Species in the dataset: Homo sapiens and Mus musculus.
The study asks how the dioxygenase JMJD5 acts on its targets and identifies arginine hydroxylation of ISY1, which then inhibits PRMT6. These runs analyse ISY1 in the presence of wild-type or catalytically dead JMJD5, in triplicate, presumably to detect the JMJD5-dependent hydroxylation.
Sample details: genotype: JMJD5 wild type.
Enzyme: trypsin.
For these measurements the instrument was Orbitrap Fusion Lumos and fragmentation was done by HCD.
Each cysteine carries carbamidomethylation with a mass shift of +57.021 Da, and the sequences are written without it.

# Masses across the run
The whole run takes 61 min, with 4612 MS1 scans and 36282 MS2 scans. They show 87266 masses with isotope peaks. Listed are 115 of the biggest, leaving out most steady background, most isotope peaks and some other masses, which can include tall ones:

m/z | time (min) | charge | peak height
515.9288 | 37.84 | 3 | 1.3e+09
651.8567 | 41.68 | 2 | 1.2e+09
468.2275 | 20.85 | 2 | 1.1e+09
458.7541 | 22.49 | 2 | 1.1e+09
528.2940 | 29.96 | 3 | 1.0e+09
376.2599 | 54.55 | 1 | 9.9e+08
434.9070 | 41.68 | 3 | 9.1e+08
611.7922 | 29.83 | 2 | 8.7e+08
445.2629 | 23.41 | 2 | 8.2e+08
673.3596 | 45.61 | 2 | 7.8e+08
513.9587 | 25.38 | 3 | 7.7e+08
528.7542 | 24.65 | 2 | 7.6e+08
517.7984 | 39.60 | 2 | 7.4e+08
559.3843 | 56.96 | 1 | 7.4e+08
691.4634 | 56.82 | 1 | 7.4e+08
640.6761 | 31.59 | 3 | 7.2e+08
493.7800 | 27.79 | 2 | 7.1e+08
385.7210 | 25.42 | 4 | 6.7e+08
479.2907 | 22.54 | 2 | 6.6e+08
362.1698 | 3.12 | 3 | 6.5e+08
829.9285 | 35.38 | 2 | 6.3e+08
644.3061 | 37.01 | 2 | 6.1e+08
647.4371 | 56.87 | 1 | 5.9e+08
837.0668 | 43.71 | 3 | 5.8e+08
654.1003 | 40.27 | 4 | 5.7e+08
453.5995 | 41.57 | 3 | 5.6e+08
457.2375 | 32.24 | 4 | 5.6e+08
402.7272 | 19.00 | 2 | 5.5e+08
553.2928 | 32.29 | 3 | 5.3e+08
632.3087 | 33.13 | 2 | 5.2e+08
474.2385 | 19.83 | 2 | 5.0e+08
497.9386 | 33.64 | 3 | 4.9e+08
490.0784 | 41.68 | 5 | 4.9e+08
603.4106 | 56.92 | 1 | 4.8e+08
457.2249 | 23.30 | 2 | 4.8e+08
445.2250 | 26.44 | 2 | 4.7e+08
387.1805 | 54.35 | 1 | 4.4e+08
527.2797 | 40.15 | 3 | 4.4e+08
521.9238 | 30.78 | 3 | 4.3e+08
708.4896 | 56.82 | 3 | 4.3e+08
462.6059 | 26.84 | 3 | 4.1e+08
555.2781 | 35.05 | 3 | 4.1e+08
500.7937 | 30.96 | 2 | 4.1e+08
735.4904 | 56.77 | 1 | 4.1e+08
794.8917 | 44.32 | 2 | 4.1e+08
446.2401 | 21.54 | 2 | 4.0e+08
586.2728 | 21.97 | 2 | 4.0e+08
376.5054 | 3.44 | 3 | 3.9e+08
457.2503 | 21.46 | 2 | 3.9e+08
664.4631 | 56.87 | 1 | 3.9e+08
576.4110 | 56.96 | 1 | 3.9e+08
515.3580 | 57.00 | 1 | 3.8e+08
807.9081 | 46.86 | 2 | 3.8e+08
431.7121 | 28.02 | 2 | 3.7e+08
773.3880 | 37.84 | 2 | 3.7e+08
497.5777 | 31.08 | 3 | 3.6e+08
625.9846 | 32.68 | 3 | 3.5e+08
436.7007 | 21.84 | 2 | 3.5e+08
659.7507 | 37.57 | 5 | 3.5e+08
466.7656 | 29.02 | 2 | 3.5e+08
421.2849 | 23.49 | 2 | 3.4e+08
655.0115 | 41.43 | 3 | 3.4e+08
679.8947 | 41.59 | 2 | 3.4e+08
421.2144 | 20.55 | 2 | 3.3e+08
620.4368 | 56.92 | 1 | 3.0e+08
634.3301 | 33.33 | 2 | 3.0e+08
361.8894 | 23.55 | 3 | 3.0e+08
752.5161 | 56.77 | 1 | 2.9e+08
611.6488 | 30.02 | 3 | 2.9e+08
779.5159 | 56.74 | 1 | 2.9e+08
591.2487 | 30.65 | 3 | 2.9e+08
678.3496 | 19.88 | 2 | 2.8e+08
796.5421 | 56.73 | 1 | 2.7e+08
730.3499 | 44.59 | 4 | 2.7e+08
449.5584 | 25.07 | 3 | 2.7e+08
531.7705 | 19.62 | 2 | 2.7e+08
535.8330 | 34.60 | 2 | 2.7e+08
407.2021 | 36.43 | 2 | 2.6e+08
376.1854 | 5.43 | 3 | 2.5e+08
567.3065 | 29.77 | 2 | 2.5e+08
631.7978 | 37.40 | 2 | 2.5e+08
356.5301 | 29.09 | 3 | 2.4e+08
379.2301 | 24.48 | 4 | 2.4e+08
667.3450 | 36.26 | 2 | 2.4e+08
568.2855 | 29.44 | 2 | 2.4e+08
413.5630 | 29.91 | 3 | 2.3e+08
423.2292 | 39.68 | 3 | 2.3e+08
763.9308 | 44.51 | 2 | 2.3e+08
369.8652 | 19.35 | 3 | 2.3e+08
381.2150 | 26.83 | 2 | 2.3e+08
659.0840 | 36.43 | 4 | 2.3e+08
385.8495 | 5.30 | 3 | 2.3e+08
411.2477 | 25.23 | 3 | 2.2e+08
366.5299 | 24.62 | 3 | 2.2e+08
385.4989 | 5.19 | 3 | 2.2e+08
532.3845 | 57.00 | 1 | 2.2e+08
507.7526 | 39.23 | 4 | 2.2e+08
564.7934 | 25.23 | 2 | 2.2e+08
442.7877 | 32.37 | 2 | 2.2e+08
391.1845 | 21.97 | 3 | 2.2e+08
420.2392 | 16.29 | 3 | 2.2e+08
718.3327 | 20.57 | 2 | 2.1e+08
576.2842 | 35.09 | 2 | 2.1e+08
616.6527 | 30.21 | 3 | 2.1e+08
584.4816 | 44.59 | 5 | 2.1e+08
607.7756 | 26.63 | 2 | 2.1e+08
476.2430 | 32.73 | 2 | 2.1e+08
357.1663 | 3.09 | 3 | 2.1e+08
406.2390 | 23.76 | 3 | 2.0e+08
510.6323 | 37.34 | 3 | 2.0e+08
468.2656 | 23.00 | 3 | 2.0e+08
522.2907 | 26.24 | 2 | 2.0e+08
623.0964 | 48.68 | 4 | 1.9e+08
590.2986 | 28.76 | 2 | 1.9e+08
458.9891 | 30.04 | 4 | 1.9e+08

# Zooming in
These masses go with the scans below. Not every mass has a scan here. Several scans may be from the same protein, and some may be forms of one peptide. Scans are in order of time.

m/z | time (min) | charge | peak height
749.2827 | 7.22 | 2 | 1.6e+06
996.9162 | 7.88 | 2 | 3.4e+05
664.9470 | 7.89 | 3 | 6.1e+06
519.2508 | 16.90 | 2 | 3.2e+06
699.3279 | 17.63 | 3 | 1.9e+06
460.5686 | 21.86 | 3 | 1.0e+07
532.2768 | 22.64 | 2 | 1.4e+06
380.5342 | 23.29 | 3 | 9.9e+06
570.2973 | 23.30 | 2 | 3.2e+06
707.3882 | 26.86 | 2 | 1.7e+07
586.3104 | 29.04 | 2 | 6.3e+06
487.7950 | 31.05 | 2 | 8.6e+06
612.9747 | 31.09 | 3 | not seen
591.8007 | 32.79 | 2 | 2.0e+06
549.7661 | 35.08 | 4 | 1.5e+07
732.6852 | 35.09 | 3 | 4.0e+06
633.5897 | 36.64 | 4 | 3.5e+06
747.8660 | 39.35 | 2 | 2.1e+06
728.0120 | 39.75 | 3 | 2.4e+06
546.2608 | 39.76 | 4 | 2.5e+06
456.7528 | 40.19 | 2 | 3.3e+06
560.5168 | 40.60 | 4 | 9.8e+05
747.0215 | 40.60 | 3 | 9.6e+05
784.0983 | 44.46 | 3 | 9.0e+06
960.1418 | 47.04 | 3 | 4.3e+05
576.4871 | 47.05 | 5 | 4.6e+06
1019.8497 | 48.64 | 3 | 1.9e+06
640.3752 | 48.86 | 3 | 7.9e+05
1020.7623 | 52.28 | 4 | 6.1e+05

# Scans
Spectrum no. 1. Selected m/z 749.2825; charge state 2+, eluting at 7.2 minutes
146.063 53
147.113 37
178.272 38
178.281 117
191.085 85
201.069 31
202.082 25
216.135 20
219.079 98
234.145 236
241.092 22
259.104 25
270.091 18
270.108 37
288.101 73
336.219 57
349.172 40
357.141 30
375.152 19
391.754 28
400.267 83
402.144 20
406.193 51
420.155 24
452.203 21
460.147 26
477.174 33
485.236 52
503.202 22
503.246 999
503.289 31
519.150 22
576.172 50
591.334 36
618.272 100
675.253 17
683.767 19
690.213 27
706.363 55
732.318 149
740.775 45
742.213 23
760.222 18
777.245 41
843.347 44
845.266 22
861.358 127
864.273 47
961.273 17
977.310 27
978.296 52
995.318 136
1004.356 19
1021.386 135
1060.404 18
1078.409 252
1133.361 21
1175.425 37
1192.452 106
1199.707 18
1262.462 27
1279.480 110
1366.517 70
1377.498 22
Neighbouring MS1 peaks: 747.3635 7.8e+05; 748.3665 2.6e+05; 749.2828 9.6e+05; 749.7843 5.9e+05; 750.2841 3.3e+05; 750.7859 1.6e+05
Candidates, best first:
- MSSNGCENDPGDSK - almost certain, 99%
From: Rho GTPase-activating protein SYDE2 (SYDE2, Q5VT97)
Annotated peaks: 503.246 [y5] | 1078.409 [y10] | 234.145 [y2] | 732.318 [y7] | 995.318 [b9] | 1021.386 [y9] | 861.358 [y8] | 1279.480 [y12] | 1192.452 [y11] | 618.272 [y6] | 219.079 [b2] | 191.085 [a2] | 288.101 [b3-H2O] | 1366.517 [y13] | 485.236 [y5-H2O] | 978.296 [b9-NH3] | 406.193 [y4] | 740.775 [precursor-NH3++] | 843.347 [y8-H2O] | 349.172 [y3] | 147.113 [y1] | 270.108 [int(DPG)] | 1175.425 [y11-NH3] | 477.174 [b5] | 201.069 [b2-H2O] | 357.141 [int(PGDS)] | 1262.462 [y12-NH3] | 977.310 [b9-H2O] | 460.147 [b5-NH3] | 259.104 [int(SNG)] | 202.082 [int(SN)] | 420.155 [b4] | 241.092 [int(SNG-H2O)] | 519.150 [int(CEND)] | 402.144 [b4-H2O] | 216.135 [y2-H2O] | 683.767 [y13++] | 1004.356 [y9-NH3] | 1060.404 [y10-H2O] | 675.253 [y13-NH3++]

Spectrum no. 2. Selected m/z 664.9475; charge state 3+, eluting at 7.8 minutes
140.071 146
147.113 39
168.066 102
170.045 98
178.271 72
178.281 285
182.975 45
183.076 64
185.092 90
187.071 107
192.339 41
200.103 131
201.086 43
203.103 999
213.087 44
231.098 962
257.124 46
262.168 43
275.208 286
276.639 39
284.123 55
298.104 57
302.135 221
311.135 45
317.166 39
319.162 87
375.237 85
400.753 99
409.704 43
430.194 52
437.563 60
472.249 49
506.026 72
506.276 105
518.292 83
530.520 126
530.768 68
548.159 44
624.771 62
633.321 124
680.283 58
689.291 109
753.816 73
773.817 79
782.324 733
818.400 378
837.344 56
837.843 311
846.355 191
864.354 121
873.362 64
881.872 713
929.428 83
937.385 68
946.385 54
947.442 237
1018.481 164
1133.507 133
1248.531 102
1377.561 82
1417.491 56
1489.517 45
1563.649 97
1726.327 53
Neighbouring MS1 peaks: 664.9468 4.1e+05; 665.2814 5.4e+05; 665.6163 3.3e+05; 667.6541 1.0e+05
Candidates, best first:
- TEAQGEEDDAEGQDQDKK - almost certain, 99%
From: Isoform 5 of AP-3 complex subunit delta-1 (AP3D1, O14617-5) (or a close relative)
Annotated peaks: 203.103 [a2] | 231.098 [b2] | 782.324 [y14++] | 881.872 [y16++] | 818.400 [y7] | 837.843 [y15-NH3++] | 275.208 [y2] | 947.442 [y8] | 302.135 [b3] | 846.355 [y15++] | 1018.481 [y9] | 1133.507 [y10] | 200.103 [int(AQ)] | 633.321 [y5] | 689.291 [y12++] | 187.071 [int(GE)] | 1248.531 [y11] | 1563.649 [y14] | 929.428 [y8-H2O] | 518.292 [y4] | 773.817 [y14-NH3++] | 753.816 [y13++] | 937.385 [y17-H2O++] | 873.362 [y16-NH3++] | 183.076 [int(EA-H2O)] | 624.771 [y11++] | 680.283 [y12-H2O++] | 837.344 [y15-H2O++] | 284.123 [b3-H2O] | 946.385 [y17++] | 430.194 [b4] | 257.124 [int(AQG)] | 213.087 [b2-H2O] | 201.086 [int(EA)] | 409.704 [y7++] | 147.113 [y1] | 317.166 [y5++]

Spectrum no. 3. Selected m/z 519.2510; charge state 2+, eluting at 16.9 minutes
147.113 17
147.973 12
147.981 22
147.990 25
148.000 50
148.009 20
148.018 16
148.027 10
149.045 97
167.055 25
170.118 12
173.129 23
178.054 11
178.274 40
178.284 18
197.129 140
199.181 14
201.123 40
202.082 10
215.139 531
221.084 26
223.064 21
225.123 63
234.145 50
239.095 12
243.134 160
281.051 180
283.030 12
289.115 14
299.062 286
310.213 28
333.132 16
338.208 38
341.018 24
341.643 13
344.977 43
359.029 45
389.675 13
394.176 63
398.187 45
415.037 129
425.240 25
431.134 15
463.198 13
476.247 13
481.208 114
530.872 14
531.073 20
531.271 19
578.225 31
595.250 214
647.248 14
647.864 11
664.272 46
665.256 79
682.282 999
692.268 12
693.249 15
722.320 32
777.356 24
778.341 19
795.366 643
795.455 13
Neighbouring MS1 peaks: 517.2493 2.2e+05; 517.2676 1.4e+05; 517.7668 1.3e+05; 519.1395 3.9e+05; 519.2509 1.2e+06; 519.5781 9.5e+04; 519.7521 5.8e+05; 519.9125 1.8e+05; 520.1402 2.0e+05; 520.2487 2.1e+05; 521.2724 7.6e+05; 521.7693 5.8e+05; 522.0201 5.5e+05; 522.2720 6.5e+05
Candidates, best first:
- EIISNSCSK - almost certain, 99%
From: Rho GTPase-activating protein SYDE2 (SYDE2, Q5VT97)
Annotated peaks: 682.282 [y6] | 795.366 [y7] | 215.139 [a2] | 595.250 [y5] | 243.134 [b2] | 481.208 [y4] | 665.256 [y6-NH3] | 394.176 [y3] | 225.123 [b2-H2O] | 234.145 [y2] | 664.272 [y6-H2O] | 398.187 [y7++] | 201.123 [int(IS)] | 338.208 [b3-H2O] | 578.225 [y5-NH3] | 425.240 [b4-H2O] | 777.356 [y7-H2O] | 173.129 [int(IS-CO)] | 778.341 [y7-NH3] | 147.113 [y1] | 333.132 [y6-NH3++] | 289.115 [int(SNS)] | 463.198 [y4-H2O] | 341.643 [y6++] | 389.675 [y7-NH3++] | 202.082 [int(SN)]

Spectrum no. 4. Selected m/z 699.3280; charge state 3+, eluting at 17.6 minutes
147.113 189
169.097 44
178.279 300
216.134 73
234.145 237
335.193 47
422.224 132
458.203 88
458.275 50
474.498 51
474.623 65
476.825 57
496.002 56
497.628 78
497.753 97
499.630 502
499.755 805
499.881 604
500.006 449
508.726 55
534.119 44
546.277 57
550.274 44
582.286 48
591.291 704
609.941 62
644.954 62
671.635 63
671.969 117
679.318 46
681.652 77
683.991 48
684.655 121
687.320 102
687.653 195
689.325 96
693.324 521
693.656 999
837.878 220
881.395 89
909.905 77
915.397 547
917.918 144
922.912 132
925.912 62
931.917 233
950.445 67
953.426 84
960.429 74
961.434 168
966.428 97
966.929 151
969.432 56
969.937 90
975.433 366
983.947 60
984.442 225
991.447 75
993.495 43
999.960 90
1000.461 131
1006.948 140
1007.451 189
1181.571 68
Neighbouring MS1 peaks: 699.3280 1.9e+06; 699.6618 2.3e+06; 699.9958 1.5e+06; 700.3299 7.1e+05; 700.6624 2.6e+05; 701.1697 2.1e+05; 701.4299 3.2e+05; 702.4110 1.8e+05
Candidates, best first: not identified

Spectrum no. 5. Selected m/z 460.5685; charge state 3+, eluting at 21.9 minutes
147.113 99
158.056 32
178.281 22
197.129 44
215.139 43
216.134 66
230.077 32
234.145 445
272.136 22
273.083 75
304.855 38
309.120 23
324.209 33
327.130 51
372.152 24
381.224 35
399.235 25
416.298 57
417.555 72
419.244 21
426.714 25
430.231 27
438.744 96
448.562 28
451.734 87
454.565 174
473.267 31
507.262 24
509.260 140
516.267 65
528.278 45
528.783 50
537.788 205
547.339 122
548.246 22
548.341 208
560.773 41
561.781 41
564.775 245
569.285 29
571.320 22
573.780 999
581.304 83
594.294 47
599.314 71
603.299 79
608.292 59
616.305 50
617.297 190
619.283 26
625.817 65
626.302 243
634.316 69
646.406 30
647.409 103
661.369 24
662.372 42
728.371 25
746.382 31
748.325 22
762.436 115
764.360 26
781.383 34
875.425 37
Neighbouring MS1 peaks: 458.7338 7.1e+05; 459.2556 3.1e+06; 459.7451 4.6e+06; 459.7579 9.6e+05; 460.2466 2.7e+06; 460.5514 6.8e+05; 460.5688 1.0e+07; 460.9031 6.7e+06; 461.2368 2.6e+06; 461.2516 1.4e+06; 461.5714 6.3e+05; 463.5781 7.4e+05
Candidates, best first:
- ELREAFERDSK - almost certain, 99%
From: Rho GTPase-activating protein SYDE2 (SYDE2, Q5VT97)
Annotated peaks: 573.780 [b9++] | 234.145 [y2] | 564.775 [b9-H2O++] | 617.297 [b10++] | 454.565 [precursor-H2O+++] | 147.113 [y1] | 581.304 [b5-H2O] | 417.555 [y10+++] | 599.314 [b5] | 634.316 [y5] | 216.134 [y2-H2O] | 516.267 [b8++] | 608.292 [b10-H2O++] | 616.305 [y5-H2O] | 528.278 [b4] | 215.139 [a2] | 560.773 [y9-NH3++] | 875.425 [b7] | 381.224 [b3-H2O] | 781.383 [y6] | 746.382 [b6] | 569.285 [y9++] | 764.360 [y6-NH3] | 426.714 [y7++] | 728.371 [b6-H2O] | 399.235 [b3] | 507.262 [b8-H2O++] | 272.136 [int(RD)] | 571.320 [a5] | 548.246 [int(FERD)]

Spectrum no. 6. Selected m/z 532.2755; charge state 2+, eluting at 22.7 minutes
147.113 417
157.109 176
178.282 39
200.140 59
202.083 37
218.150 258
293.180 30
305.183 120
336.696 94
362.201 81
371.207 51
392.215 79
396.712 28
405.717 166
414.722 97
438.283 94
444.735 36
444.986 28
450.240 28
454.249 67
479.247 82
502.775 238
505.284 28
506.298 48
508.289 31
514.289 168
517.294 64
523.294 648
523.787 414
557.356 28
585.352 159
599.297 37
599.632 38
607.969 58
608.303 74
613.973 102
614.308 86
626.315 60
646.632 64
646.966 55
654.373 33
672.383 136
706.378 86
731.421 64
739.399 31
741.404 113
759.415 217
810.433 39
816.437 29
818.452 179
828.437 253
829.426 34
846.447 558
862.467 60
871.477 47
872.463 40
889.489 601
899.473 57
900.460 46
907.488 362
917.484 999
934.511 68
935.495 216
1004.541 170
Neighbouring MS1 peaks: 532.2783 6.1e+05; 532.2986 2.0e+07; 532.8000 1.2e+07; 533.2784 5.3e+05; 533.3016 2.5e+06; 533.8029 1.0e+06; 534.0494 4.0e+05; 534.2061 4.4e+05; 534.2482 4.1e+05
Candidates, best first:
- NSGVAEPVYK - highly likely, 90%
From: Meiosis regulator and mRNA stability factor 1 (MARF1, Q9Y4F3)
Annotated peaks: 147.113 [y1] | 706.378 [y6] | 392.215 [y3-NH3] | 862.467 [y8] | 506.298 [y4] | 202.083 [b2]
Probable co-eluting peptide: RPALFSSSAK, 2+, precursor 532.30. Ions: 218.150 [y2] | 305.183 [y3] | 438.283 [b4] | 479.247 [y5] | 585.352 [b5] | 626.315 [y6] | 672.383 [b6] | 739.399 [y7] | 759.415 [b7] | 810.433 [y8] | 846.447 [b8] | 907.488 [y9] | 917.484 [b9]

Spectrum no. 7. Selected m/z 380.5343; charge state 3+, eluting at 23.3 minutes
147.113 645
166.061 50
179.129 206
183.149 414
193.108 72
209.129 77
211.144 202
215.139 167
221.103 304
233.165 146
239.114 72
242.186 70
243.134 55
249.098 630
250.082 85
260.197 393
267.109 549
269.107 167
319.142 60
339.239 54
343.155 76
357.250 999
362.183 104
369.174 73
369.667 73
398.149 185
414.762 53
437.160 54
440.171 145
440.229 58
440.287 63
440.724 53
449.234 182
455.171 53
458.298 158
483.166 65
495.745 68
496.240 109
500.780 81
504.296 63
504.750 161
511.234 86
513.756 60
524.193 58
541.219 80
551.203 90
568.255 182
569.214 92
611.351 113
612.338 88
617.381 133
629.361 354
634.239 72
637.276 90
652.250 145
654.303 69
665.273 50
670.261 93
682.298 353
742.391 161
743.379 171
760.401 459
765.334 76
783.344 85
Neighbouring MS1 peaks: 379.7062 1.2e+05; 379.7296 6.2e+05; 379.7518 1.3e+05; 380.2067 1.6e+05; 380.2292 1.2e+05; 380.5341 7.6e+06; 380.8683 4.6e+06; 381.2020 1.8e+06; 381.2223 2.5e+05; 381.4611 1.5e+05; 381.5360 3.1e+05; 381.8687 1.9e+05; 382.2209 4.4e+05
Candidates, best first:
- LEHMGNTPLK - almost certain, 99%
From: Zinc finger protein 711 (ZNF711, Q9Y462)
Annotated peaks: 357.250 [y3] | 147.113 [y1] | 249.098 [int(EH-H2O)] | 267.109 [int(EH)] | 760.401 [y7] | 183.149 [int(PL-CO)] | 260.197 [y2] | 629.361 [y6] | 682.298 [b6] | 179.129 [y3++] | 211.144 [int(PL)] | 398.149 [int(EHM)] | 449.234 [y8++] | 568.255 [b5] | 743.379 [y7-NH3] | 269.107 [int(HM)] | 215.139 [a2] | 742.391 [y7-H2O] | 504.750 [y9-H2O++] | 458.298 [y4] | 440.171 [int(HMGN)] | 611.351 [y6-H2O] | 362.183 [b3-H2O] | 612.338 [y6-NH3] | 511.234 [b4] | 783.344 [b7] | 765.334 [b7-H2O] | 239.114 [int(EH-CO)] | 242.186 [y2-H2O] | 654.303 [a6] | 440.287 [y4-H2O] | 513.756 [y9++] | 440.229 [y8-H2O++] | 243.134 [b2] | 339.239 [y3-H2O] | 440.724 [y8-NH3++] | 455.171 [int(EHMG)] | 665.273 [b6-NH3]

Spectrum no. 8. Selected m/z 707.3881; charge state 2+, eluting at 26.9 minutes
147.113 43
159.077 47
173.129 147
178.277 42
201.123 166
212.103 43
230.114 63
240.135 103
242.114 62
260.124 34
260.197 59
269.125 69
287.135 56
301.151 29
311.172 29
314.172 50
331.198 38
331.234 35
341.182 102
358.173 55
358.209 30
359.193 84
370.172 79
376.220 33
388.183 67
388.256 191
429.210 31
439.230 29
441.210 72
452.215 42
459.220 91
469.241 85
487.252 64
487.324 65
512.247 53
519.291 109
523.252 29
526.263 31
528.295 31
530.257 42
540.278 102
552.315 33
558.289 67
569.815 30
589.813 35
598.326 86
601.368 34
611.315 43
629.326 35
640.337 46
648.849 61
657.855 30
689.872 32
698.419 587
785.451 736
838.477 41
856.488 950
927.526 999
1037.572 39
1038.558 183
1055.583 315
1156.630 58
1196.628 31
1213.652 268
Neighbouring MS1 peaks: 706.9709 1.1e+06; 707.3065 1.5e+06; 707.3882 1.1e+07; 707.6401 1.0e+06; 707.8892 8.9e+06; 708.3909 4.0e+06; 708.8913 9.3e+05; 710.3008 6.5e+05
Candidates, best first:
- VTGTQAASPNVGALK - almost certain, 99%
From: Rho GTPase-activating protein SYDE2 (SYDE2, Q5VT97)
Annotated peaks: 927.526 [y10] | 856.488 [y9] | 785.451 [y8] | 698.419 [y7] | 1055.583 [y11] | 1213.652 [y13] | 388.256 [y4] | 1038.558 [y11-NH3] | 201.123 [b2] | 173.129 [a2] | 519.291 [y11-H2O++] | 240.135 [b3-H2O] | 540.278 [b6-H2O] | 341.182 [b4-H2O] | 598.326 [y13-H2O++] | 469.241 [b5-H2O] | 359.193 [b4] | 370.172 [int(ASPN)] | 269.125 [int(GTQ-H2O)] | 388.183 [int(TGTQ)] | 558.289 [b6] | 487.324 [y5] | 487.252 [b5] | 230.114 [int(TQ)] | 242.114 [int(TGT-H2O)] | 648.849 [y14-H2O++] | 260.197 [y2] | 1156.630 [y12] | 287.135 [int(GTQ)] | 358.173 [int(GTQA)] | 159.077 [int(TG)] | 212.103 [int(PN)] | 147.113 [y1] | 611.315 [b7-H2O] | 838.477 [y9-H2O] | 1037.572 [y11-H2O] | 331.198 [a4] | 331.234 [y3] | 629.326 [b7] | 260.124 [int(TGT)] | 601.368 [y6] | 552.315 [int(PNVGAL)] | 1196.628 [y13-NH3] | 528.295 [y11++] | 569.815 [y12-H2O++] | 657.855 [y14++] | 311.172 [int(PNV)] | 439.230 [int(PNVGA)] | 301.151 [int(TQA)]

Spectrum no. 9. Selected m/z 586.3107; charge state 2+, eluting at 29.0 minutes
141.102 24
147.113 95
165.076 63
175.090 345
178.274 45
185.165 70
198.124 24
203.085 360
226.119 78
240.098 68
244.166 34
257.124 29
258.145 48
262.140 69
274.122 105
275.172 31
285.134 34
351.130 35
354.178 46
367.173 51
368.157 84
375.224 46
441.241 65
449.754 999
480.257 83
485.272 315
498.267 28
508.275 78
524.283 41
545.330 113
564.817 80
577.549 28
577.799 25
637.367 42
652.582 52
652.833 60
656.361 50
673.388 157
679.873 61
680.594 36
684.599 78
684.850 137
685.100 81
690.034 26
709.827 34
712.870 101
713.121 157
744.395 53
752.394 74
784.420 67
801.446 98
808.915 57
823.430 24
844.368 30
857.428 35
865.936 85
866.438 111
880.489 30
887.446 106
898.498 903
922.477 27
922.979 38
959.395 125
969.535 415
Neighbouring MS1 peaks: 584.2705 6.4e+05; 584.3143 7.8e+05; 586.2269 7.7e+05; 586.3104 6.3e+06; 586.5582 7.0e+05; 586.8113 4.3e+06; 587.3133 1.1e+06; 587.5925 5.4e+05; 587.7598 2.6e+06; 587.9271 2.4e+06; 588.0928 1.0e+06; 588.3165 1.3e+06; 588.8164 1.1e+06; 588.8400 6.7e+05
Candidates, best first:
- AMAPQQGLLDK - almost certain, 99%
From: Zinc finger MYM-type protein 4 (ZMYM4, Q5VZL5)
Annotated peaks: 449.754 [y8++] | 898.498 [y8] | 969.535 [y9] | 203.085 [b2] | 175.090 [a2] | 485.272 [y9++] | 673.388 [y6] | 545.330 [y5] | 274.122 [b3] | 801.446 [y7] | 147.113 [y1] | 226.119 [int(PQ)] | 262.140 [y2] | 784.420 [y7-NH3] | 441.241 [y8-NH3++] | 656.361 [y6-NH3] | 354.178 [int(PQQ)] | 375.224 [y3] | 637.367 [int(PQQGLL)] | 524.283 [int(PQQGL)] | 880.489 [y8-H2O] | 257.124 [int(QQ)] | 577.799 [precursor-NH3++] | 198.124 [int(PQ-CO)]

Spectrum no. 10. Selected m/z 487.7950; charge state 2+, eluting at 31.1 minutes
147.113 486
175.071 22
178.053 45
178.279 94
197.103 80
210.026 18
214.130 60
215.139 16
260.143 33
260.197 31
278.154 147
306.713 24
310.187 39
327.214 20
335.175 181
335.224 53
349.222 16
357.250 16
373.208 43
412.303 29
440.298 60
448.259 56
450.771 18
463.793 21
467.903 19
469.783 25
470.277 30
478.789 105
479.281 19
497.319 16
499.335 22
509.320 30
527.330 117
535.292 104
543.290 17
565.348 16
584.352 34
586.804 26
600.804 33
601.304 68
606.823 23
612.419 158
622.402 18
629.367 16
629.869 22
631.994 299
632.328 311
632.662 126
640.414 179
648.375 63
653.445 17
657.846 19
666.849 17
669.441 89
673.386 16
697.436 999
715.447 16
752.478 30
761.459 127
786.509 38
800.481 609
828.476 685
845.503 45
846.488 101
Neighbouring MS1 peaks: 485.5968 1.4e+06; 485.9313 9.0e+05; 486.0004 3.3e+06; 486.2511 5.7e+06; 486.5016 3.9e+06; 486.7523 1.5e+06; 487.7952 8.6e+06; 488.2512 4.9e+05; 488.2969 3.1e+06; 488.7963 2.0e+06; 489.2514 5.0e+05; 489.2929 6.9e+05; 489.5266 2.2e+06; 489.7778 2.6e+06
Candidates, best first:
- GRLLSLGMK - almost certain, 99%
From: Rho GTPase-activating protein SYDE2 (SYDE2, Q5VT97)
Annotated peaks: 697.436 [b7] | 828.476 [b8] | 800.481 [a8] | 147.113 [y1] | 335.175 [y3] | 640.414 [b6] | 612.419 [a6] | 278.154 [y2] | 761.459 [y7] | 527.330 [b5] | 478.789 [precursor-H2O++] | 535.292 [y5] | 669.441 [a7] | 197.103 [b2-NH3] | 648.375 [y6] | 214.130 [b2] | 440.298 [b4] | 448.259 [y4] | 310.187 [b3-NH3] | 260.143 [y2-H2O] | 509.320 [b5-H2O] | 412.303 [a4] | 499.335 [a5] | 327.214 [b3] | 479.281 [precursor-NH3++] | 622.402 [b6-H2O] | 450.771 [y8-NH3++] | 349.222 [b7++]

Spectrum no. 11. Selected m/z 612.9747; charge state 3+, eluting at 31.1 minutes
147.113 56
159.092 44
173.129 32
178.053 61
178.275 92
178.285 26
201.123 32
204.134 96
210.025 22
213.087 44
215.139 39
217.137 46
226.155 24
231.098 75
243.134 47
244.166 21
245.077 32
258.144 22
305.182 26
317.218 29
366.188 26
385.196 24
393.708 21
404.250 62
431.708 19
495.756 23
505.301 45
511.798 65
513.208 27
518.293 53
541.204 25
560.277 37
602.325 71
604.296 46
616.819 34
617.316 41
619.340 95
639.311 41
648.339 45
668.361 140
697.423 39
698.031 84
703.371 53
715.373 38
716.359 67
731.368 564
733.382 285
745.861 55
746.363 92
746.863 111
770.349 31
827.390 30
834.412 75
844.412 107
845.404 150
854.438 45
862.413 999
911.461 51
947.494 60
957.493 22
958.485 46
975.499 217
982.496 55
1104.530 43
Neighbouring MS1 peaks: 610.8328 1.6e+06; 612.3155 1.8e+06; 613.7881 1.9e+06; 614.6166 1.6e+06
Candidates, best first:
- SLRSSAEMIENTNSLGK - almost certain, 99%
From: Zinc finger MYM-type protein 4 (ZMYM4, Q5VZL5)
Annotated peaks: 862.413 [b8] | 731.368 [b7] | 733.382 [y7] | 975.499 [b9] | 845.404 [y8-NH3] | 204.134 [y2] | 619.340 [y6] | 834.412 [a8] | 602.325 [b6] | 716.359 [y7-NH3] | 404.250 [y4] | 947.494 [a9] | 147.113 [y1] | 518.293 [y5] | 703.371 [a7] | 243.134 [int(IE)] | 1104.530 [b10] | 215.139 [int(IE-CO)] | 715.373 [y7-H2O] | 173.129 [a2] | 201.123 [b2] | 317.218 [y3] | 366.188 [b7++] | 258.144 [int(SLG)] | 431.708 [b8++]

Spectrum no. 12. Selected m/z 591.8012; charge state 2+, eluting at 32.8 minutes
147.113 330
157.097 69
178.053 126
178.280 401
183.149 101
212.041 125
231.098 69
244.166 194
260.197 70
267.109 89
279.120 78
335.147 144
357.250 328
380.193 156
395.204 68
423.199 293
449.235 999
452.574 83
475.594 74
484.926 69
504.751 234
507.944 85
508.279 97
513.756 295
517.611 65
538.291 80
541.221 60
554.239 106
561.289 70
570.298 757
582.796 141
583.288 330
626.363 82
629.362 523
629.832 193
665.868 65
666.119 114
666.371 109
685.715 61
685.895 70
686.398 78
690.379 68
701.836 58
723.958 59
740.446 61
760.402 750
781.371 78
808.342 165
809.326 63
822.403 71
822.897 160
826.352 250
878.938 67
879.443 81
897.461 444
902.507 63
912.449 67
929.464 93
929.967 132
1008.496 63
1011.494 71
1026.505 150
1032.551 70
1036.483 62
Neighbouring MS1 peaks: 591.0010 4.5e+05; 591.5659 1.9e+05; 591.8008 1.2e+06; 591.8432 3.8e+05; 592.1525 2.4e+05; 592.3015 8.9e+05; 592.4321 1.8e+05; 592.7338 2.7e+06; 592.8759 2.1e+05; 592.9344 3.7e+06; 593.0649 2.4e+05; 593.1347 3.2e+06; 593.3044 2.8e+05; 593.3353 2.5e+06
Against scan 7, this peptide measures about 43.01 Da heavier. Shared peaks include that scan's y1, y2, y3, y6, y7, y8++ and y9++. Moved by the same mass: that scan's b4 to 554.239, b7 to 826.352.
Candidates, best first:
- (carb)-LEHMGNTPLK - highly likely, 85%
From: Zinc finger protein 711 (ZNF711, Q9Y462)
Annotated peaks: 449.235 [y8++] | 760.402 [y7] | 629.362 [y6] | 897.461 [y8] | 583.288 [precursor-NH3++] | 147.113 [y1] | 357.250 [y3] | 513.756 [y9++] | 423.199 [b3] | 826.352 [b7] | 504.751 [y9-H2O++] | 808.342 [b7-H2O] | 1026.505 [y9] | 582.796 [precursor-H2O++] | 554.239 [b4] | 267.109 [int(EH)] | 879.443 [y8-H2O] | 260.197 [y2] | 157.097 [b1] | 395.204 [a3] | 809.326 [b7-NH3] | 1008.496 [y9-H2O] | 1036.483 [b9]

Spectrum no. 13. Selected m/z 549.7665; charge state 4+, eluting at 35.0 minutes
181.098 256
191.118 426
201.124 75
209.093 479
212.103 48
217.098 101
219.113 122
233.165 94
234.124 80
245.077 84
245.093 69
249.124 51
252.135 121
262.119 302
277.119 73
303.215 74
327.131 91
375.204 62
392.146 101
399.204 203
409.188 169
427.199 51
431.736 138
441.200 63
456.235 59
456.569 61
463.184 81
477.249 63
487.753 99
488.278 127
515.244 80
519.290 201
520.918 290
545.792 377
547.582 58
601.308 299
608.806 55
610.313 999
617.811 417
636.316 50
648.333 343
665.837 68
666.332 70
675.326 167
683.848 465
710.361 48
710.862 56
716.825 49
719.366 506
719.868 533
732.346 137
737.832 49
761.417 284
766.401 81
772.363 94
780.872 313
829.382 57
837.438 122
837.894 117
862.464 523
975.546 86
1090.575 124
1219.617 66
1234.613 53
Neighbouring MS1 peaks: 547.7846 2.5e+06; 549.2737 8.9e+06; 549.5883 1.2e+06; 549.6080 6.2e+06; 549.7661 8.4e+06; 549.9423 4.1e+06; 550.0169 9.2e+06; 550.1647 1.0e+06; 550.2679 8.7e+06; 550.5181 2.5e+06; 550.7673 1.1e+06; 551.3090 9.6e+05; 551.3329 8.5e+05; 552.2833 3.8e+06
Candidates, best first:
- FNFLNPNDPYHAYYRHK - almost certain, 99%
From: Splicing factor 3A subunit 1 (SF3A1, Q15459)
Annotated peaks: 617.811 [y9++] | 780.872 [y12++] | 262.119 [b2] | 520.918 [y12+++] | 409.188 [b3] | 675.326 [y10++] | 732.346 [y11++] | 837.438 [y6] | 837.894 [y13++] | 487.753 [y7++] | 772.363 [y12-NH3++] | 327.131 [int(PND)] | 766.401 [y5] | 234.124 [a2] | 245.093 [b2-NH3] | 375.204 [int(NFL)] | 829.382 [y13-NH3++] | 1234.613 [y9] | 636.316 [b5]

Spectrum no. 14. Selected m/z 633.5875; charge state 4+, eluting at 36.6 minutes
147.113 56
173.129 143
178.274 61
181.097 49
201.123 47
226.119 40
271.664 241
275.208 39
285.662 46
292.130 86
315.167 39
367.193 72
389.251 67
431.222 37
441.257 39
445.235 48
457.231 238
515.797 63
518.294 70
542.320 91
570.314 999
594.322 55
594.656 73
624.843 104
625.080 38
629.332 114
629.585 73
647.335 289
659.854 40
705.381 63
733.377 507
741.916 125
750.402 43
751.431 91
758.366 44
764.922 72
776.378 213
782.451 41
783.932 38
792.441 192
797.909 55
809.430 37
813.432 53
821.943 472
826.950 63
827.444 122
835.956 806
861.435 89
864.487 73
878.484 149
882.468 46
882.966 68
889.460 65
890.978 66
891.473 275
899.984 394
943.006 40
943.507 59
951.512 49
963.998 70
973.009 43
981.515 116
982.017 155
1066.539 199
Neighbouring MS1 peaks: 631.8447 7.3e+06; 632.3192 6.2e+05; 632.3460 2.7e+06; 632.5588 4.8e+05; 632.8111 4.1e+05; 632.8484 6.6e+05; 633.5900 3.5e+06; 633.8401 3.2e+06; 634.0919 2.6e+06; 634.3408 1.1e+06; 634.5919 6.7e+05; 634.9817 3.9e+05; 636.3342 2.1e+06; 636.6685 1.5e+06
Candidates, best first:
- RNWLYQSTLRPLNLEEENKK - almost certain, 99%
From: Rho GTPase-activating protein SYDE2 (SYDE2, Q5VT97)
Annotated peaks: 570.314 [b4] | 835.956 [y14++] | 733.377 [b5] | 821.943 [b13++] | 899.984 [y15++] | 647.335 [y5] | 891.473 [y15-NH3++] | 457.231 [b3] | 776.378 [y6] | 792.441 [y13++] | 982.017 [y16++ M+1] | 878.484 [b14++] | 741.916 [y12++] | 827.444 [y14-NH3++] | 981.515 [y16++] | 629.332 [precursor-NH3++++] | 542.320 [a4] | 861.435 [b6] | 292.130 [int(YQ)] | 629.585 [precursor-NH3++++ M+1] | 764.922 [b12++] | 367.193 [b5++] | 518.294 [y4] | 389.251 [y3] | 890.978 [y15-H2O++] | 889.460 [y7] | 705.381 [a5] | 826.950 [y14-H2O++] | 943.507 [b15++ M+1] | 147.113 [y1] | 813.432 [b13-NH3++] | 445.235 [y7++] | 285.662 [b4++] | 758.366 [y6-H2O] | 973.009 [y16-NH3++] | 943.006 [b15++] | 659.854 [b10++] | 275.208 [y2] | 315.167 [y5-H2O++] | 783.932 [y13-NH3++] | 431.222 [b6++]

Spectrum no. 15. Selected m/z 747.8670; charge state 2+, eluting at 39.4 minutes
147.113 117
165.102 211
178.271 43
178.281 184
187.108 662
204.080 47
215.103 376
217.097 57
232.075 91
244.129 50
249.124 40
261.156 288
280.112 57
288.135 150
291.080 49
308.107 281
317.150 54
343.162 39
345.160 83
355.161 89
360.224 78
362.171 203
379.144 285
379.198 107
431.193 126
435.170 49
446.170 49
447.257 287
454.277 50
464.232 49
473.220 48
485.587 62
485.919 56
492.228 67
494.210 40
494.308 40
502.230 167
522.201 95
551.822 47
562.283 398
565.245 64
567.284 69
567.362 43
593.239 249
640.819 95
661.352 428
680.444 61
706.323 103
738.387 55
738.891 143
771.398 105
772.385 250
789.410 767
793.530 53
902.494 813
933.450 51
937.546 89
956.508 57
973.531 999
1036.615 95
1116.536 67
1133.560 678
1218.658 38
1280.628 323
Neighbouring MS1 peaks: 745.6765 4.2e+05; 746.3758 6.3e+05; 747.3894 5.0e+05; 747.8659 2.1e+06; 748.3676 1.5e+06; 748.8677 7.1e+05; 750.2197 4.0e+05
Candidates, best first:
- DVFCAIQVDSVNK - almost certain, 99%
From: Rho GTPase-activating protein SYDE2 (SYDE2, Q5VT97)
Annotated peaks: 973.531 [y9] | 902.494 [y8] | 789.410 [y7] | 1133.560 [y10] | 187.108 [a2] | 661.352 [y6] | 562.283 [y5] | 215.103 [b2] | 1280.628 [y11] | 261.156 [y2] | 447.257 [y4] | 379.144 [int(FCA)] | 308.107 [int(FC)] | 772.385 [y7-NH3] | 593.239 [b5] | 362.171 [b3] | 147.113 [y1] | 771.398 [y7-H2O] | 706.323 [b6] | 522.201 [b4] | 640.819 [y11++] | 232.075 [int(CA)] | 345.160 [int(CAI)] | 360.224 [y3] | 567.284 [y10++] | 492.228 [int(FCAI)] | 1116.536 [y10-NH3] | 565.245 [a5] | 280.112 [int(FC-CO)] | 956.508 [y9-NH3] | 933.450 [b8] | 244.129 [y2-NH3] | 473.220 [int(CAIQ)] | 204.080 [int(CA-CO)] | 494.210 [a4] | 343.162 [int(QVD)]

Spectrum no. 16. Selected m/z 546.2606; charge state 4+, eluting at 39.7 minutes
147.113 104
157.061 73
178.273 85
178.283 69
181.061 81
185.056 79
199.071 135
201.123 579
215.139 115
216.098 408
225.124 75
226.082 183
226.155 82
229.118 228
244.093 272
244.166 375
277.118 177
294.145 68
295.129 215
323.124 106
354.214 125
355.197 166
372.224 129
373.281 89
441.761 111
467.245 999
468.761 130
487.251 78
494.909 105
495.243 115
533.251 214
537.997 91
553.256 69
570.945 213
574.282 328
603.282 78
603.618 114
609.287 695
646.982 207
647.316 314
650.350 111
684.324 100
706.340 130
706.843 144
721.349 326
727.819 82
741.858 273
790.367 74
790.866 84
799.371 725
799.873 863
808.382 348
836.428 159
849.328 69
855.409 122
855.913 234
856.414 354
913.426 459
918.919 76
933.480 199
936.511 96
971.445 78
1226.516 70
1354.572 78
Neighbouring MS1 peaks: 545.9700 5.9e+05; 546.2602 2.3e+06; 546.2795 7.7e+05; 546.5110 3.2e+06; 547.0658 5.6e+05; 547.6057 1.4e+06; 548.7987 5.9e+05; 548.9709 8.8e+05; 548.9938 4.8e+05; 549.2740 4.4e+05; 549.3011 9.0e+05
Candidates, best first:
- NEIDIDAFRHYSFSDQPK - almost certain, 99%
From: Rho GTPase-activating protein SYDE2 (SYDE2, Q5VT97)
Annotated peaks: 799.873 [y13++ M+1] | 799.371 [y13++] | 609.287 [y15+++] | 201.123 [int(ID-CO)] | 913.426 [y15++] | 216.098 [a2] | 244.166 [y2] | 856.414 [y14++ M+1] | 808.382 [y7] | 574.282 [y5] | 721.349 [y6] | 647.316 [y16+++ M+1] | 741.858 [y12++] | 244.093 [b2] | 855.913 [y14++] | 229.118 [int(ID)] | 533.251 [y13+++] | 570.945 [y14+++] | 646.982 [y16+++] | 226.082 [b2-H2O] | 355.197 [y3-NH3] | 706.843 [y11++ M+1] | 706.340 [y11++] | 372.224 [y3] | 354.214 [y3-H2O] | 495.243 [y12+++ M+1] | 494.909 [y12+++] | 147.113 [y1] | 790.866 [y13-NH3++] | 226.155 [y2-H2O] | 487.251 [y4] | 971.445 [y8] | 790.367 [y7-H2O]

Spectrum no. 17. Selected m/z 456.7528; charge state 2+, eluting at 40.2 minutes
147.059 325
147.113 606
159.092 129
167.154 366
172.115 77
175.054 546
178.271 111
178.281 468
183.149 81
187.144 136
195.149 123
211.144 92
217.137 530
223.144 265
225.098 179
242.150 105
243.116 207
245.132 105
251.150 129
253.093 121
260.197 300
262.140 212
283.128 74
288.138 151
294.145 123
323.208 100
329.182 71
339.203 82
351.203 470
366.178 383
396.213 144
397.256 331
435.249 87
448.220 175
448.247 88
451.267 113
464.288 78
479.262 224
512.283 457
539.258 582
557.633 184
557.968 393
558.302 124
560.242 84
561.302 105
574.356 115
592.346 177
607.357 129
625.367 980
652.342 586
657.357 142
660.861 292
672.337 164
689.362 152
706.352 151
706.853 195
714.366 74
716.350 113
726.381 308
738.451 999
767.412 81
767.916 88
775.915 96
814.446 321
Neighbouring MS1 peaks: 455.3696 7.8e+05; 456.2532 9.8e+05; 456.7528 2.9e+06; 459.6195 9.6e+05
Candidates, best first:
- (carb)-MLLDHLK - highly likely, 90%
From: Rho GTPase-activating protein SYDE2 (SYDE2, Q5VT97)
Annotated peaks: 738.451 [y6] | 625.367 [y5] | 147.113 [y1] | 175.054 [b1] | 512.283 [y4] | 366.178 [int(LDH)] | 397.256 [y3] | 147.059 [a1] | 260.197 [y2] | 479.262 [int(LLDH)] | 288.138 [b2] | 607.357 [y5-H2O]

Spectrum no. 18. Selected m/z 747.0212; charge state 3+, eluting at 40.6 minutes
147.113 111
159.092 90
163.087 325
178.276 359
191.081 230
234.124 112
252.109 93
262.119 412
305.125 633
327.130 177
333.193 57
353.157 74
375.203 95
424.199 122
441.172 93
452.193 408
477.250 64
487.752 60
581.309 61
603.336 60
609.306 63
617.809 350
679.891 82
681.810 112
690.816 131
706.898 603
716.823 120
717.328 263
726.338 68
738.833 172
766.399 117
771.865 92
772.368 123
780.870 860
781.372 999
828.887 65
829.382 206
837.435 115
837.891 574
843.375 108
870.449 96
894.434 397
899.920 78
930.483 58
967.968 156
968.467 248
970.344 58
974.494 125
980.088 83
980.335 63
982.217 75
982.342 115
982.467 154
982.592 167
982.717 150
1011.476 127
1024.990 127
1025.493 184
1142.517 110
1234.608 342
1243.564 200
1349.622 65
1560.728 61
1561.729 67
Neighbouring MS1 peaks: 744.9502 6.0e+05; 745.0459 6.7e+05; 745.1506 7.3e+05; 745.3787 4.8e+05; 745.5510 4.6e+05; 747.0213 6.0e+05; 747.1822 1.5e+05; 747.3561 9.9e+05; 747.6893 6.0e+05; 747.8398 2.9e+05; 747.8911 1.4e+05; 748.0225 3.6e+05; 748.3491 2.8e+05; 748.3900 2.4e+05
Compared with scan 13, this peptide measures about 43.00 Da heavier. Shared peaks include scan 13's y5, y6, y7++, y9, y9++, y12++ and y13++. Shifted by that mass: that scan's b2 to 305.125, b3 to 452.193.
Candidates, best first:
- (carb)-FNFLNPNDPYHAYYRHK - highly likely, 90%
From: Splicing factor 3A subunit 1 (SF3A1, Q15459)
Annotated peaks: 781.372 [y12++ M+1] | 780.870 [y12++] | 305.125 [b2] | 837.891 [y13++] | 262.119 [int(NF)] | 452.193 [b3] | 894.434 [y14++] | 617.809 [y9++] | 1234.608 [y9] | 163.087 [a1] | 968.467 [y15++ M+1] | 191.081 [b1] | 829.382 [y13-NH3++] | 1025.493 [y16++ M+1] | 327.130 [int(PND)] | 967.968 [y15++] | 1024.990 [y16++] | 974.494 [y7] | 772.368 [y12-H2O++ M+1] | 424.199 [a3] | 766.399 [y5] | 837.435 [y6] | 234.124 [int(NF-CO)] | 147.113 [y1] | 375.203 [int(NFL)] | 441.172 [int(NPND)] | 771.865 [y12-H2O++] | 1561.729 [y12 M+1] | 828.887 [y13-H2O++] | 1560.728 [y12] | 603.336 [y4] | 487.752 [y7++]

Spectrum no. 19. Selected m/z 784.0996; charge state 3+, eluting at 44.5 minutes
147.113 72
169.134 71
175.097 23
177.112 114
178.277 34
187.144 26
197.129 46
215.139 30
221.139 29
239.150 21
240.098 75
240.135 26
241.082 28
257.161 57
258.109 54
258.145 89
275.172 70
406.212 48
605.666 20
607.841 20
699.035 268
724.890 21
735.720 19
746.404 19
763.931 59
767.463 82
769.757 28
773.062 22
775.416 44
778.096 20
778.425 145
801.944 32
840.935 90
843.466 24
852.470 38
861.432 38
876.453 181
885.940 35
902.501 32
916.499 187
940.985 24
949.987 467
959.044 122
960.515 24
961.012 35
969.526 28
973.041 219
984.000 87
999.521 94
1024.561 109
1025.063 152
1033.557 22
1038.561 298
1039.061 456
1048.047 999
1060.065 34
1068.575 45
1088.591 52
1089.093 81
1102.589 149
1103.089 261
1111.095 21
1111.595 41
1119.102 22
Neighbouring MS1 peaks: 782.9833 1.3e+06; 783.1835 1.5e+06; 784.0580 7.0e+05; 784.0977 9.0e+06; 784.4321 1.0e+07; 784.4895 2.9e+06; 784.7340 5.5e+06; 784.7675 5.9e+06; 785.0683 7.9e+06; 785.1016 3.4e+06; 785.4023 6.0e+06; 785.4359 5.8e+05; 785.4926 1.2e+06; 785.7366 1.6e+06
Candidates, best first:
- LTAQFVARNGRQFLTQLMQK - highly likely, 90%
From: Splicing factor 3A subunit 1 (SF3A1, Q15459)
Annotated peaks: 1039.061 [b18++ M+1] | 1038.561 [b18++] | 1103.089 [b19++ M+1] | 973.041 [b17++] | 916.499 [b16++] | 1102.589 [b19++] | 778.425 [precursor-NH3+++] | 258.145 [y2-NH3] | 147.113 [y1] | 275.172 [y2] | 257.161 [y2-H2O] | 406.212 [y3] | 197.129 [b2-H2O] | 1068.575 [y18++] | 852.470 [b15++] | 961.012 [y16-NH3++ M+1] | 1060.065 [y18-NH3++] | 801.944 [b14++] | 215.139 [b2] | 187.144 [a2] | 843.466 [y7-H2O] | 960.515 [y16-NH3++] | 1119.102 [y19++] | 778.096 [precursor-H2O+++] | 607.841 [b11++] | 746.404 [y19+++]

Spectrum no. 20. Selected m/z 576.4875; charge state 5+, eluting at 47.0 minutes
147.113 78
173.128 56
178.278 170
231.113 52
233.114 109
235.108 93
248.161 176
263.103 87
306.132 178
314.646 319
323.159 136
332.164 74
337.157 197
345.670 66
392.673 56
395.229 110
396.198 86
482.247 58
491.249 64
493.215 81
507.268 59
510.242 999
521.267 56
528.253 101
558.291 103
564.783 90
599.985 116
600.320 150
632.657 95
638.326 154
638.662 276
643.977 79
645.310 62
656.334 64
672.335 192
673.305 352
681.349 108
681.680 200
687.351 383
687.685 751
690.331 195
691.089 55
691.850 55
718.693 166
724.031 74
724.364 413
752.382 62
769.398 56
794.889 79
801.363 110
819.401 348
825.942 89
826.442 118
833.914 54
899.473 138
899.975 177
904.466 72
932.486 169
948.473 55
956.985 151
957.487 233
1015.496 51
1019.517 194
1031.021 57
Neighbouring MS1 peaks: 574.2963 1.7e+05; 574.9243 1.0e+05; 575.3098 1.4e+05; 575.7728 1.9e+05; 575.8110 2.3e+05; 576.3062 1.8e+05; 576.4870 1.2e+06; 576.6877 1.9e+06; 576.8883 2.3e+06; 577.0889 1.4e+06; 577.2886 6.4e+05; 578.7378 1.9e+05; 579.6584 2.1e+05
Candidates, best first:
- EQRNYQFDFLRPQHSLFNYFTK - almost certain, 99%
From: Splicing factor 3A subunit 1 (SF3A1, Q15459)
Annotated peaks: 510.242 [b4-H2O] | 673.305 [b5-H2O] | 819.401 [y6] | 638.662 [y15+++ M+1] | 957.487 [y15++ M+1] | 337.157 [b5-H2O++] | 1019.517 [y8] | 672.335 [y5] | 899.975 [y14++ M+1] | 248.161 [y2] | 932.486 [y7] | 638.326 [y15+++] | 956.985 [y15++] | 600.320 [y14+++ M+1] | 899.473 [y14++] | 826.442 [y13++ M+1] | 599.985 [y14+++] | 801.363 [b6-H2O] | 395.229 [y3] | 558.291 [y4] | 528.253 [b4] | 235.108 [int(FD-CO)] | 825.942 [y13++] | 263.103 [int(FD)] | 396.198 [b3-H2O] | 147.113 [y1] | 769.398 [y12++] | 948.473 [y15-NH3++]

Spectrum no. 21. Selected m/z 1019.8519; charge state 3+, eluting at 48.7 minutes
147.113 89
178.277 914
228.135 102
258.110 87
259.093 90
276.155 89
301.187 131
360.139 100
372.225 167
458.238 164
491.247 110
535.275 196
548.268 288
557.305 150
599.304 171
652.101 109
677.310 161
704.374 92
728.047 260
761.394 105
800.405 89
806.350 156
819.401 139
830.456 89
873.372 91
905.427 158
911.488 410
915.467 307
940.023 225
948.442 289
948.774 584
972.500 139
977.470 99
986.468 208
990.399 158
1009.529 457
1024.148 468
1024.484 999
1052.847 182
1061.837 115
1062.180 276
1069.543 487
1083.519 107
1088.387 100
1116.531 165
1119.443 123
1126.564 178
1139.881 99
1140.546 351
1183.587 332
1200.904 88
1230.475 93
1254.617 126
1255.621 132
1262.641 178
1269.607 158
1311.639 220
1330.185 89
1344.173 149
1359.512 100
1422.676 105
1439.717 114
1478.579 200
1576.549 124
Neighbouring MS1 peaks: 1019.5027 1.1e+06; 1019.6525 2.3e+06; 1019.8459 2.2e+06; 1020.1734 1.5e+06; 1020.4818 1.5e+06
Candidates, best first:
- SPFAGSGILAATNSTELGIMEPSSPNPSPVK picked at isotope +1 - about even, 50%
From: Rho GTPase-activating protein SYDE2 (SYDE2, Q5VT97), if the peptide is right
Annotated peaks: 1069.543 [y21-H2O++] | 1009.529 [y10] | 1269.607 [y12] | 972.500 [b11] | 1255.621 [y25++] | 1439.717 [y14] | 1422.676 [y14-NH3] | 147.113 [y1] | 830.456 [b9]

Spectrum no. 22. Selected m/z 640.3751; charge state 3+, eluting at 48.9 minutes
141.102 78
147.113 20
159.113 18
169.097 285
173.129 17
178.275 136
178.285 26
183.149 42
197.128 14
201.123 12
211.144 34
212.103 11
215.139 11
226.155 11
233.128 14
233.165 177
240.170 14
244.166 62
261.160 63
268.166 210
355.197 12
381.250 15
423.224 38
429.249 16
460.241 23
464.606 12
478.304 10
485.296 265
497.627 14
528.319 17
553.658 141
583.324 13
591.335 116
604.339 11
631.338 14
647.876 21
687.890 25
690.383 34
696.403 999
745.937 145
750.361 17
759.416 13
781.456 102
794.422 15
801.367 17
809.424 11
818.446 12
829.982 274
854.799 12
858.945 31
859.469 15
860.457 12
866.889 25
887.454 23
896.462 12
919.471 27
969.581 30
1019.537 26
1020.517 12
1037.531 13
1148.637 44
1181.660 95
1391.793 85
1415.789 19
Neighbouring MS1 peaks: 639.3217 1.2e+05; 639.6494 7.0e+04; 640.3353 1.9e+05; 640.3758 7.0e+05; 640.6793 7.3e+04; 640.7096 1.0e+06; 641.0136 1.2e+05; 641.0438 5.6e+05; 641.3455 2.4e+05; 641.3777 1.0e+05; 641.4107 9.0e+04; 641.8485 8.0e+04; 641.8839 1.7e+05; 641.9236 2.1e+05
Candidates, best first:
- LFPAVPLPDIRSLQQPK - almost certain, 99%
From: Meiosis regulator and mRNA stability factor 1 (MARF1, Q9Y4F3)
Annotated peaks: 696.403 [y12++] | 169.097 [int(PA)] | 829.982 [y15++] | 485.296 [y8++] | 268.166 [int(PAV)] | 233.165 [a2] | 745.937 [y13++] | 553.658 [y15+++] | 591.335 [y10++] | 781.456 [y14++] | 1181.660 [y10] | 1391.793 [y12] | 141.102 [int(PA-CO)] | 261.160 [b2] | 244.166 [y2] | 183.149 [int(PL-CO)] | 423.224 [int(PLPD)] | 211.144 [int(PL)] | 969.581 [y8] | 687.890 [y12-NH3++] | 647.876 [y11++] | 147.113 [y1] | 528.319 [b5] | 173.129 [int(SL-CO)] | 429.249 [b4] | 381.250 [int(AVPL)] | 197.128 [int(VP)] | 355.197 [y3-NH3] | 201.123 [int(SL)] | 226.155 [y2-H2O] | 478.304 [int(PAVPL)]

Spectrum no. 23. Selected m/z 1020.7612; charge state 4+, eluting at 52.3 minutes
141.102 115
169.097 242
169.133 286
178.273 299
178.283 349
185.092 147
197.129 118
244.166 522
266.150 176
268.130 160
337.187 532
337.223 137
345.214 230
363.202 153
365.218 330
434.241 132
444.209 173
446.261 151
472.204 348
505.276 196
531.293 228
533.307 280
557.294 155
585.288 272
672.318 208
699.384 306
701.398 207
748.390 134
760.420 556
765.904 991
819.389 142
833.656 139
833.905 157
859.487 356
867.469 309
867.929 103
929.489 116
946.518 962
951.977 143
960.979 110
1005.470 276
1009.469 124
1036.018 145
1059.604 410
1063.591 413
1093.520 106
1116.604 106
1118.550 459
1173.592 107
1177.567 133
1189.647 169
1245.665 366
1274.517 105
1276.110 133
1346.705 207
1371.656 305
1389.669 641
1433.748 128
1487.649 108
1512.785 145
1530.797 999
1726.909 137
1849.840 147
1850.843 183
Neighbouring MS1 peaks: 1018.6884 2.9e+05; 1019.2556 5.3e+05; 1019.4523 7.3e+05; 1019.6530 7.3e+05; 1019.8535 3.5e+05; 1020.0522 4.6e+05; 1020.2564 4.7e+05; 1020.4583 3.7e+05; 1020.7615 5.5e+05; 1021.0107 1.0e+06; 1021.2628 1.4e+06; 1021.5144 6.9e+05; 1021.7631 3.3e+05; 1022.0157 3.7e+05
Candidates, best first:
- KAEDLDFWLS(ph)TTPPPAPAPAPAPVPSTGELSVNTVTTPK - about even, 55%
- KAEDLDFWLSTT(ph)PPPAPAPAPAPVPSTGELSVNTVTTPK - less likely, 30%
- KAEDLDFWLST(ph)TPPPAPAPAPAPVPSTGELSVNTVTTPK - less likely, 10%
Localization is not certain.
From: Isoform 5 of AP-3 complex subunit delta-1 (AP3D1, O14617-5)
Annotated peaks (first sequence): 1530.797 [y15] | 765.904 [y15++] | 946.518 [y9] | 1389.669 [b12-H3PO4] | 760.420 [y7] | 337.187 [int(PAPA)] | 244.166 [y2] | 1118.550 [b9] | 1059.604 [y10] | 1245.665 [y12] | 859.487 [y8] | 472.204 [int(PSTGE)] | 365.218 [int(PAPV)] | 169.133 [int(PV-CO)] | 533.307 [int(PAPAPV)] | 1005.470 [b8] | 585.288 [int(PSTGEL)] | 169.097 [int(PA)] | 345.214 [y3] | 531.293 [int(PPPAPA)] | 672.318 [b6] | 1346.705 [y13] | 505.276 [int(PAPAPA)] | 1850.843 [b16 M+1] | 266.150 [int(PPA)] | 444.209 [b4] | 557.294 [b5] | 363.202 [int(PPPA)] | 446.261 [y4] | 1849.840 [b16] | 185.092 [int(PS)] | 1512.785 [y15-H2O] | 819.389 [b7] | 1726.909 [y17] | 1177.567 [b22++] | 434.241 [int(PPAPA)] | 1433.748 [y14] | 1009.469 [b18++] | 197.129 [int(PV)] | 929.489 [y9-NH3] | 141.102 [int(PA-CO)] | 1487.649 [b12] | 1093.520 [b20++]

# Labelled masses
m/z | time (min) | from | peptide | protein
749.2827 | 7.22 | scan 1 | MSSNGCENDPGDSK | SYDE2
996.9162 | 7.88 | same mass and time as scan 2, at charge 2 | TEAQGEEDDAEGQDQDKK | AP3D1 (or a close relative)
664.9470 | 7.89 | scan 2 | TEAQGEEDDAEGQDQDKK | AP3D1 (or a close relative)
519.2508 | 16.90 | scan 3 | EIISNSCSK | SYDE2
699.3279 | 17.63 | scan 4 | unknown | -
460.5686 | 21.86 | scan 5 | ELREAFERDSK | SYDE2
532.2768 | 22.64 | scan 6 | NSGVAEPVYK | MARF1
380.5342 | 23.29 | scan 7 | LEHMGNTPLK | ZNF711
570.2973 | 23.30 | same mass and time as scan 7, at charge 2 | LEHMGNTPLK | ZNF711
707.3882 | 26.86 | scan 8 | VTGTQAASPNVGALK | SYDE2
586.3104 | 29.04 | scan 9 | AMAPQQGLLDK | ZMYM4
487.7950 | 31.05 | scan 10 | GRLLSLGMK | SYDE2
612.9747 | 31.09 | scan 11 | SLRSSAEMIENTNSLGK | ZMYM4
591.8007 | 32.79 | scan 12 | (carb)-LEHMGNTPLK | ZNF711
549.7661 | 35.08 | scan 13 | FNFLNPNDPYHAYYRHK | SF3A1
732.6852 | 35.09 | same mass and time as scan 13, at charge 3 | FNFLNPNDPYHAYYRHK | SF3A1
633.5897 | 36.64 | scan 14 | RNWLYQSTLRPLNLEEENKK | SYDE2
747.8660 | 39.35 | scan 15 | DVFCAIQVDSVNK | SYDE2
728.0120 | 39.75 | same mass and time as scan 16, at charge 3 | NEIDIDAFRHYSFSDQPK | SYDE2
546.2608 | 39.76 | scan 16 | NEIDIDAFRHYSFSDQPK | SYDE2
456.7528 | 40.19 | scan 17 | (carb)-MLLDHLK | SYDE2
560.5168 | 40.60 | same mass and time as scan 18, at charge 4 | (carb)-FNFLNPNDPYHAYYRHK | SF3A1
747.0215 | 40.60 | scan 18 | (carb)-FNFLNPNDPYHAYYRHK | SF3A1
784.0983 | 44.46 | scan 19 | LTAQFVARNGRQFLTQLMQK | SF3A1
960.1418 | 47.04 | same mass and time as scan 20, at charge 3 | EQRNYQFDFLRPQHSLFNYFTK | SF3A1
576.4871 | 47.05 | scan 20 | EQRNYQFDFLRPQHSLFNYFTK | SF3A1
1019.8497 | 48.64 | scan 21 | SPFAGSGILAATNSTELGIMEPSSPNPSPVK picked at isotope +1 (only a guess) | SYDE2, if the peptide is right
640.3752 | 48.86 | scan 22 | LFPAVPLPDIRSLQQPK | MARF1
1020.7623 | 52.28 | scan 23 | KAEDLDFWLS(ph)TTPPPAPAPAPAPVPSTGELSVNTVTTPK (site uncertain) | AP3D1

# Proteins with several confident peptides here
- Scans 1, 3, 5, 8, 10, 14, 15, 16 and 17: 9 peptides of Rho GTPase-activating protein SYDE2 (SYDE2, Q5VT97). These scans cover residues 198-206, 216-230, 288-307, 647-673, 701-713, 864-874, 924-937 and 956-962 of its 1194 residues. Scan 21 may belong here too.
- Scans 2 and 23: 2 peptides of Isoform 5 of AP-3 complex subunit delta-1 (AP3D1, O14617-5). These scans cover residues 867-905 and 913-930 of its 1215 residues. 1 of the peptides could also come from a close relative.
- Scans 6 and 22: 2 peptides of Meiosis regulator and mRNA stability factor 1 (MARF1, Q9Y4F3). These scans cover residues 74-90 and 691-700 of its 1742 residues.
- Scans 9 and 11: 2 peptides of Zinc finger MYM-type protein 4 (ZMYM4, Q5VZL5). These scans cover residues 261-271 and 536-552 of its 1548 residues.
- Scans 13, 18, 19 and 20: 3 peptides of Splicing factor 3A subunit 1 (SF3A1, Q15459). These scans cover residues 81-97 and 169-210 of its 793 residues.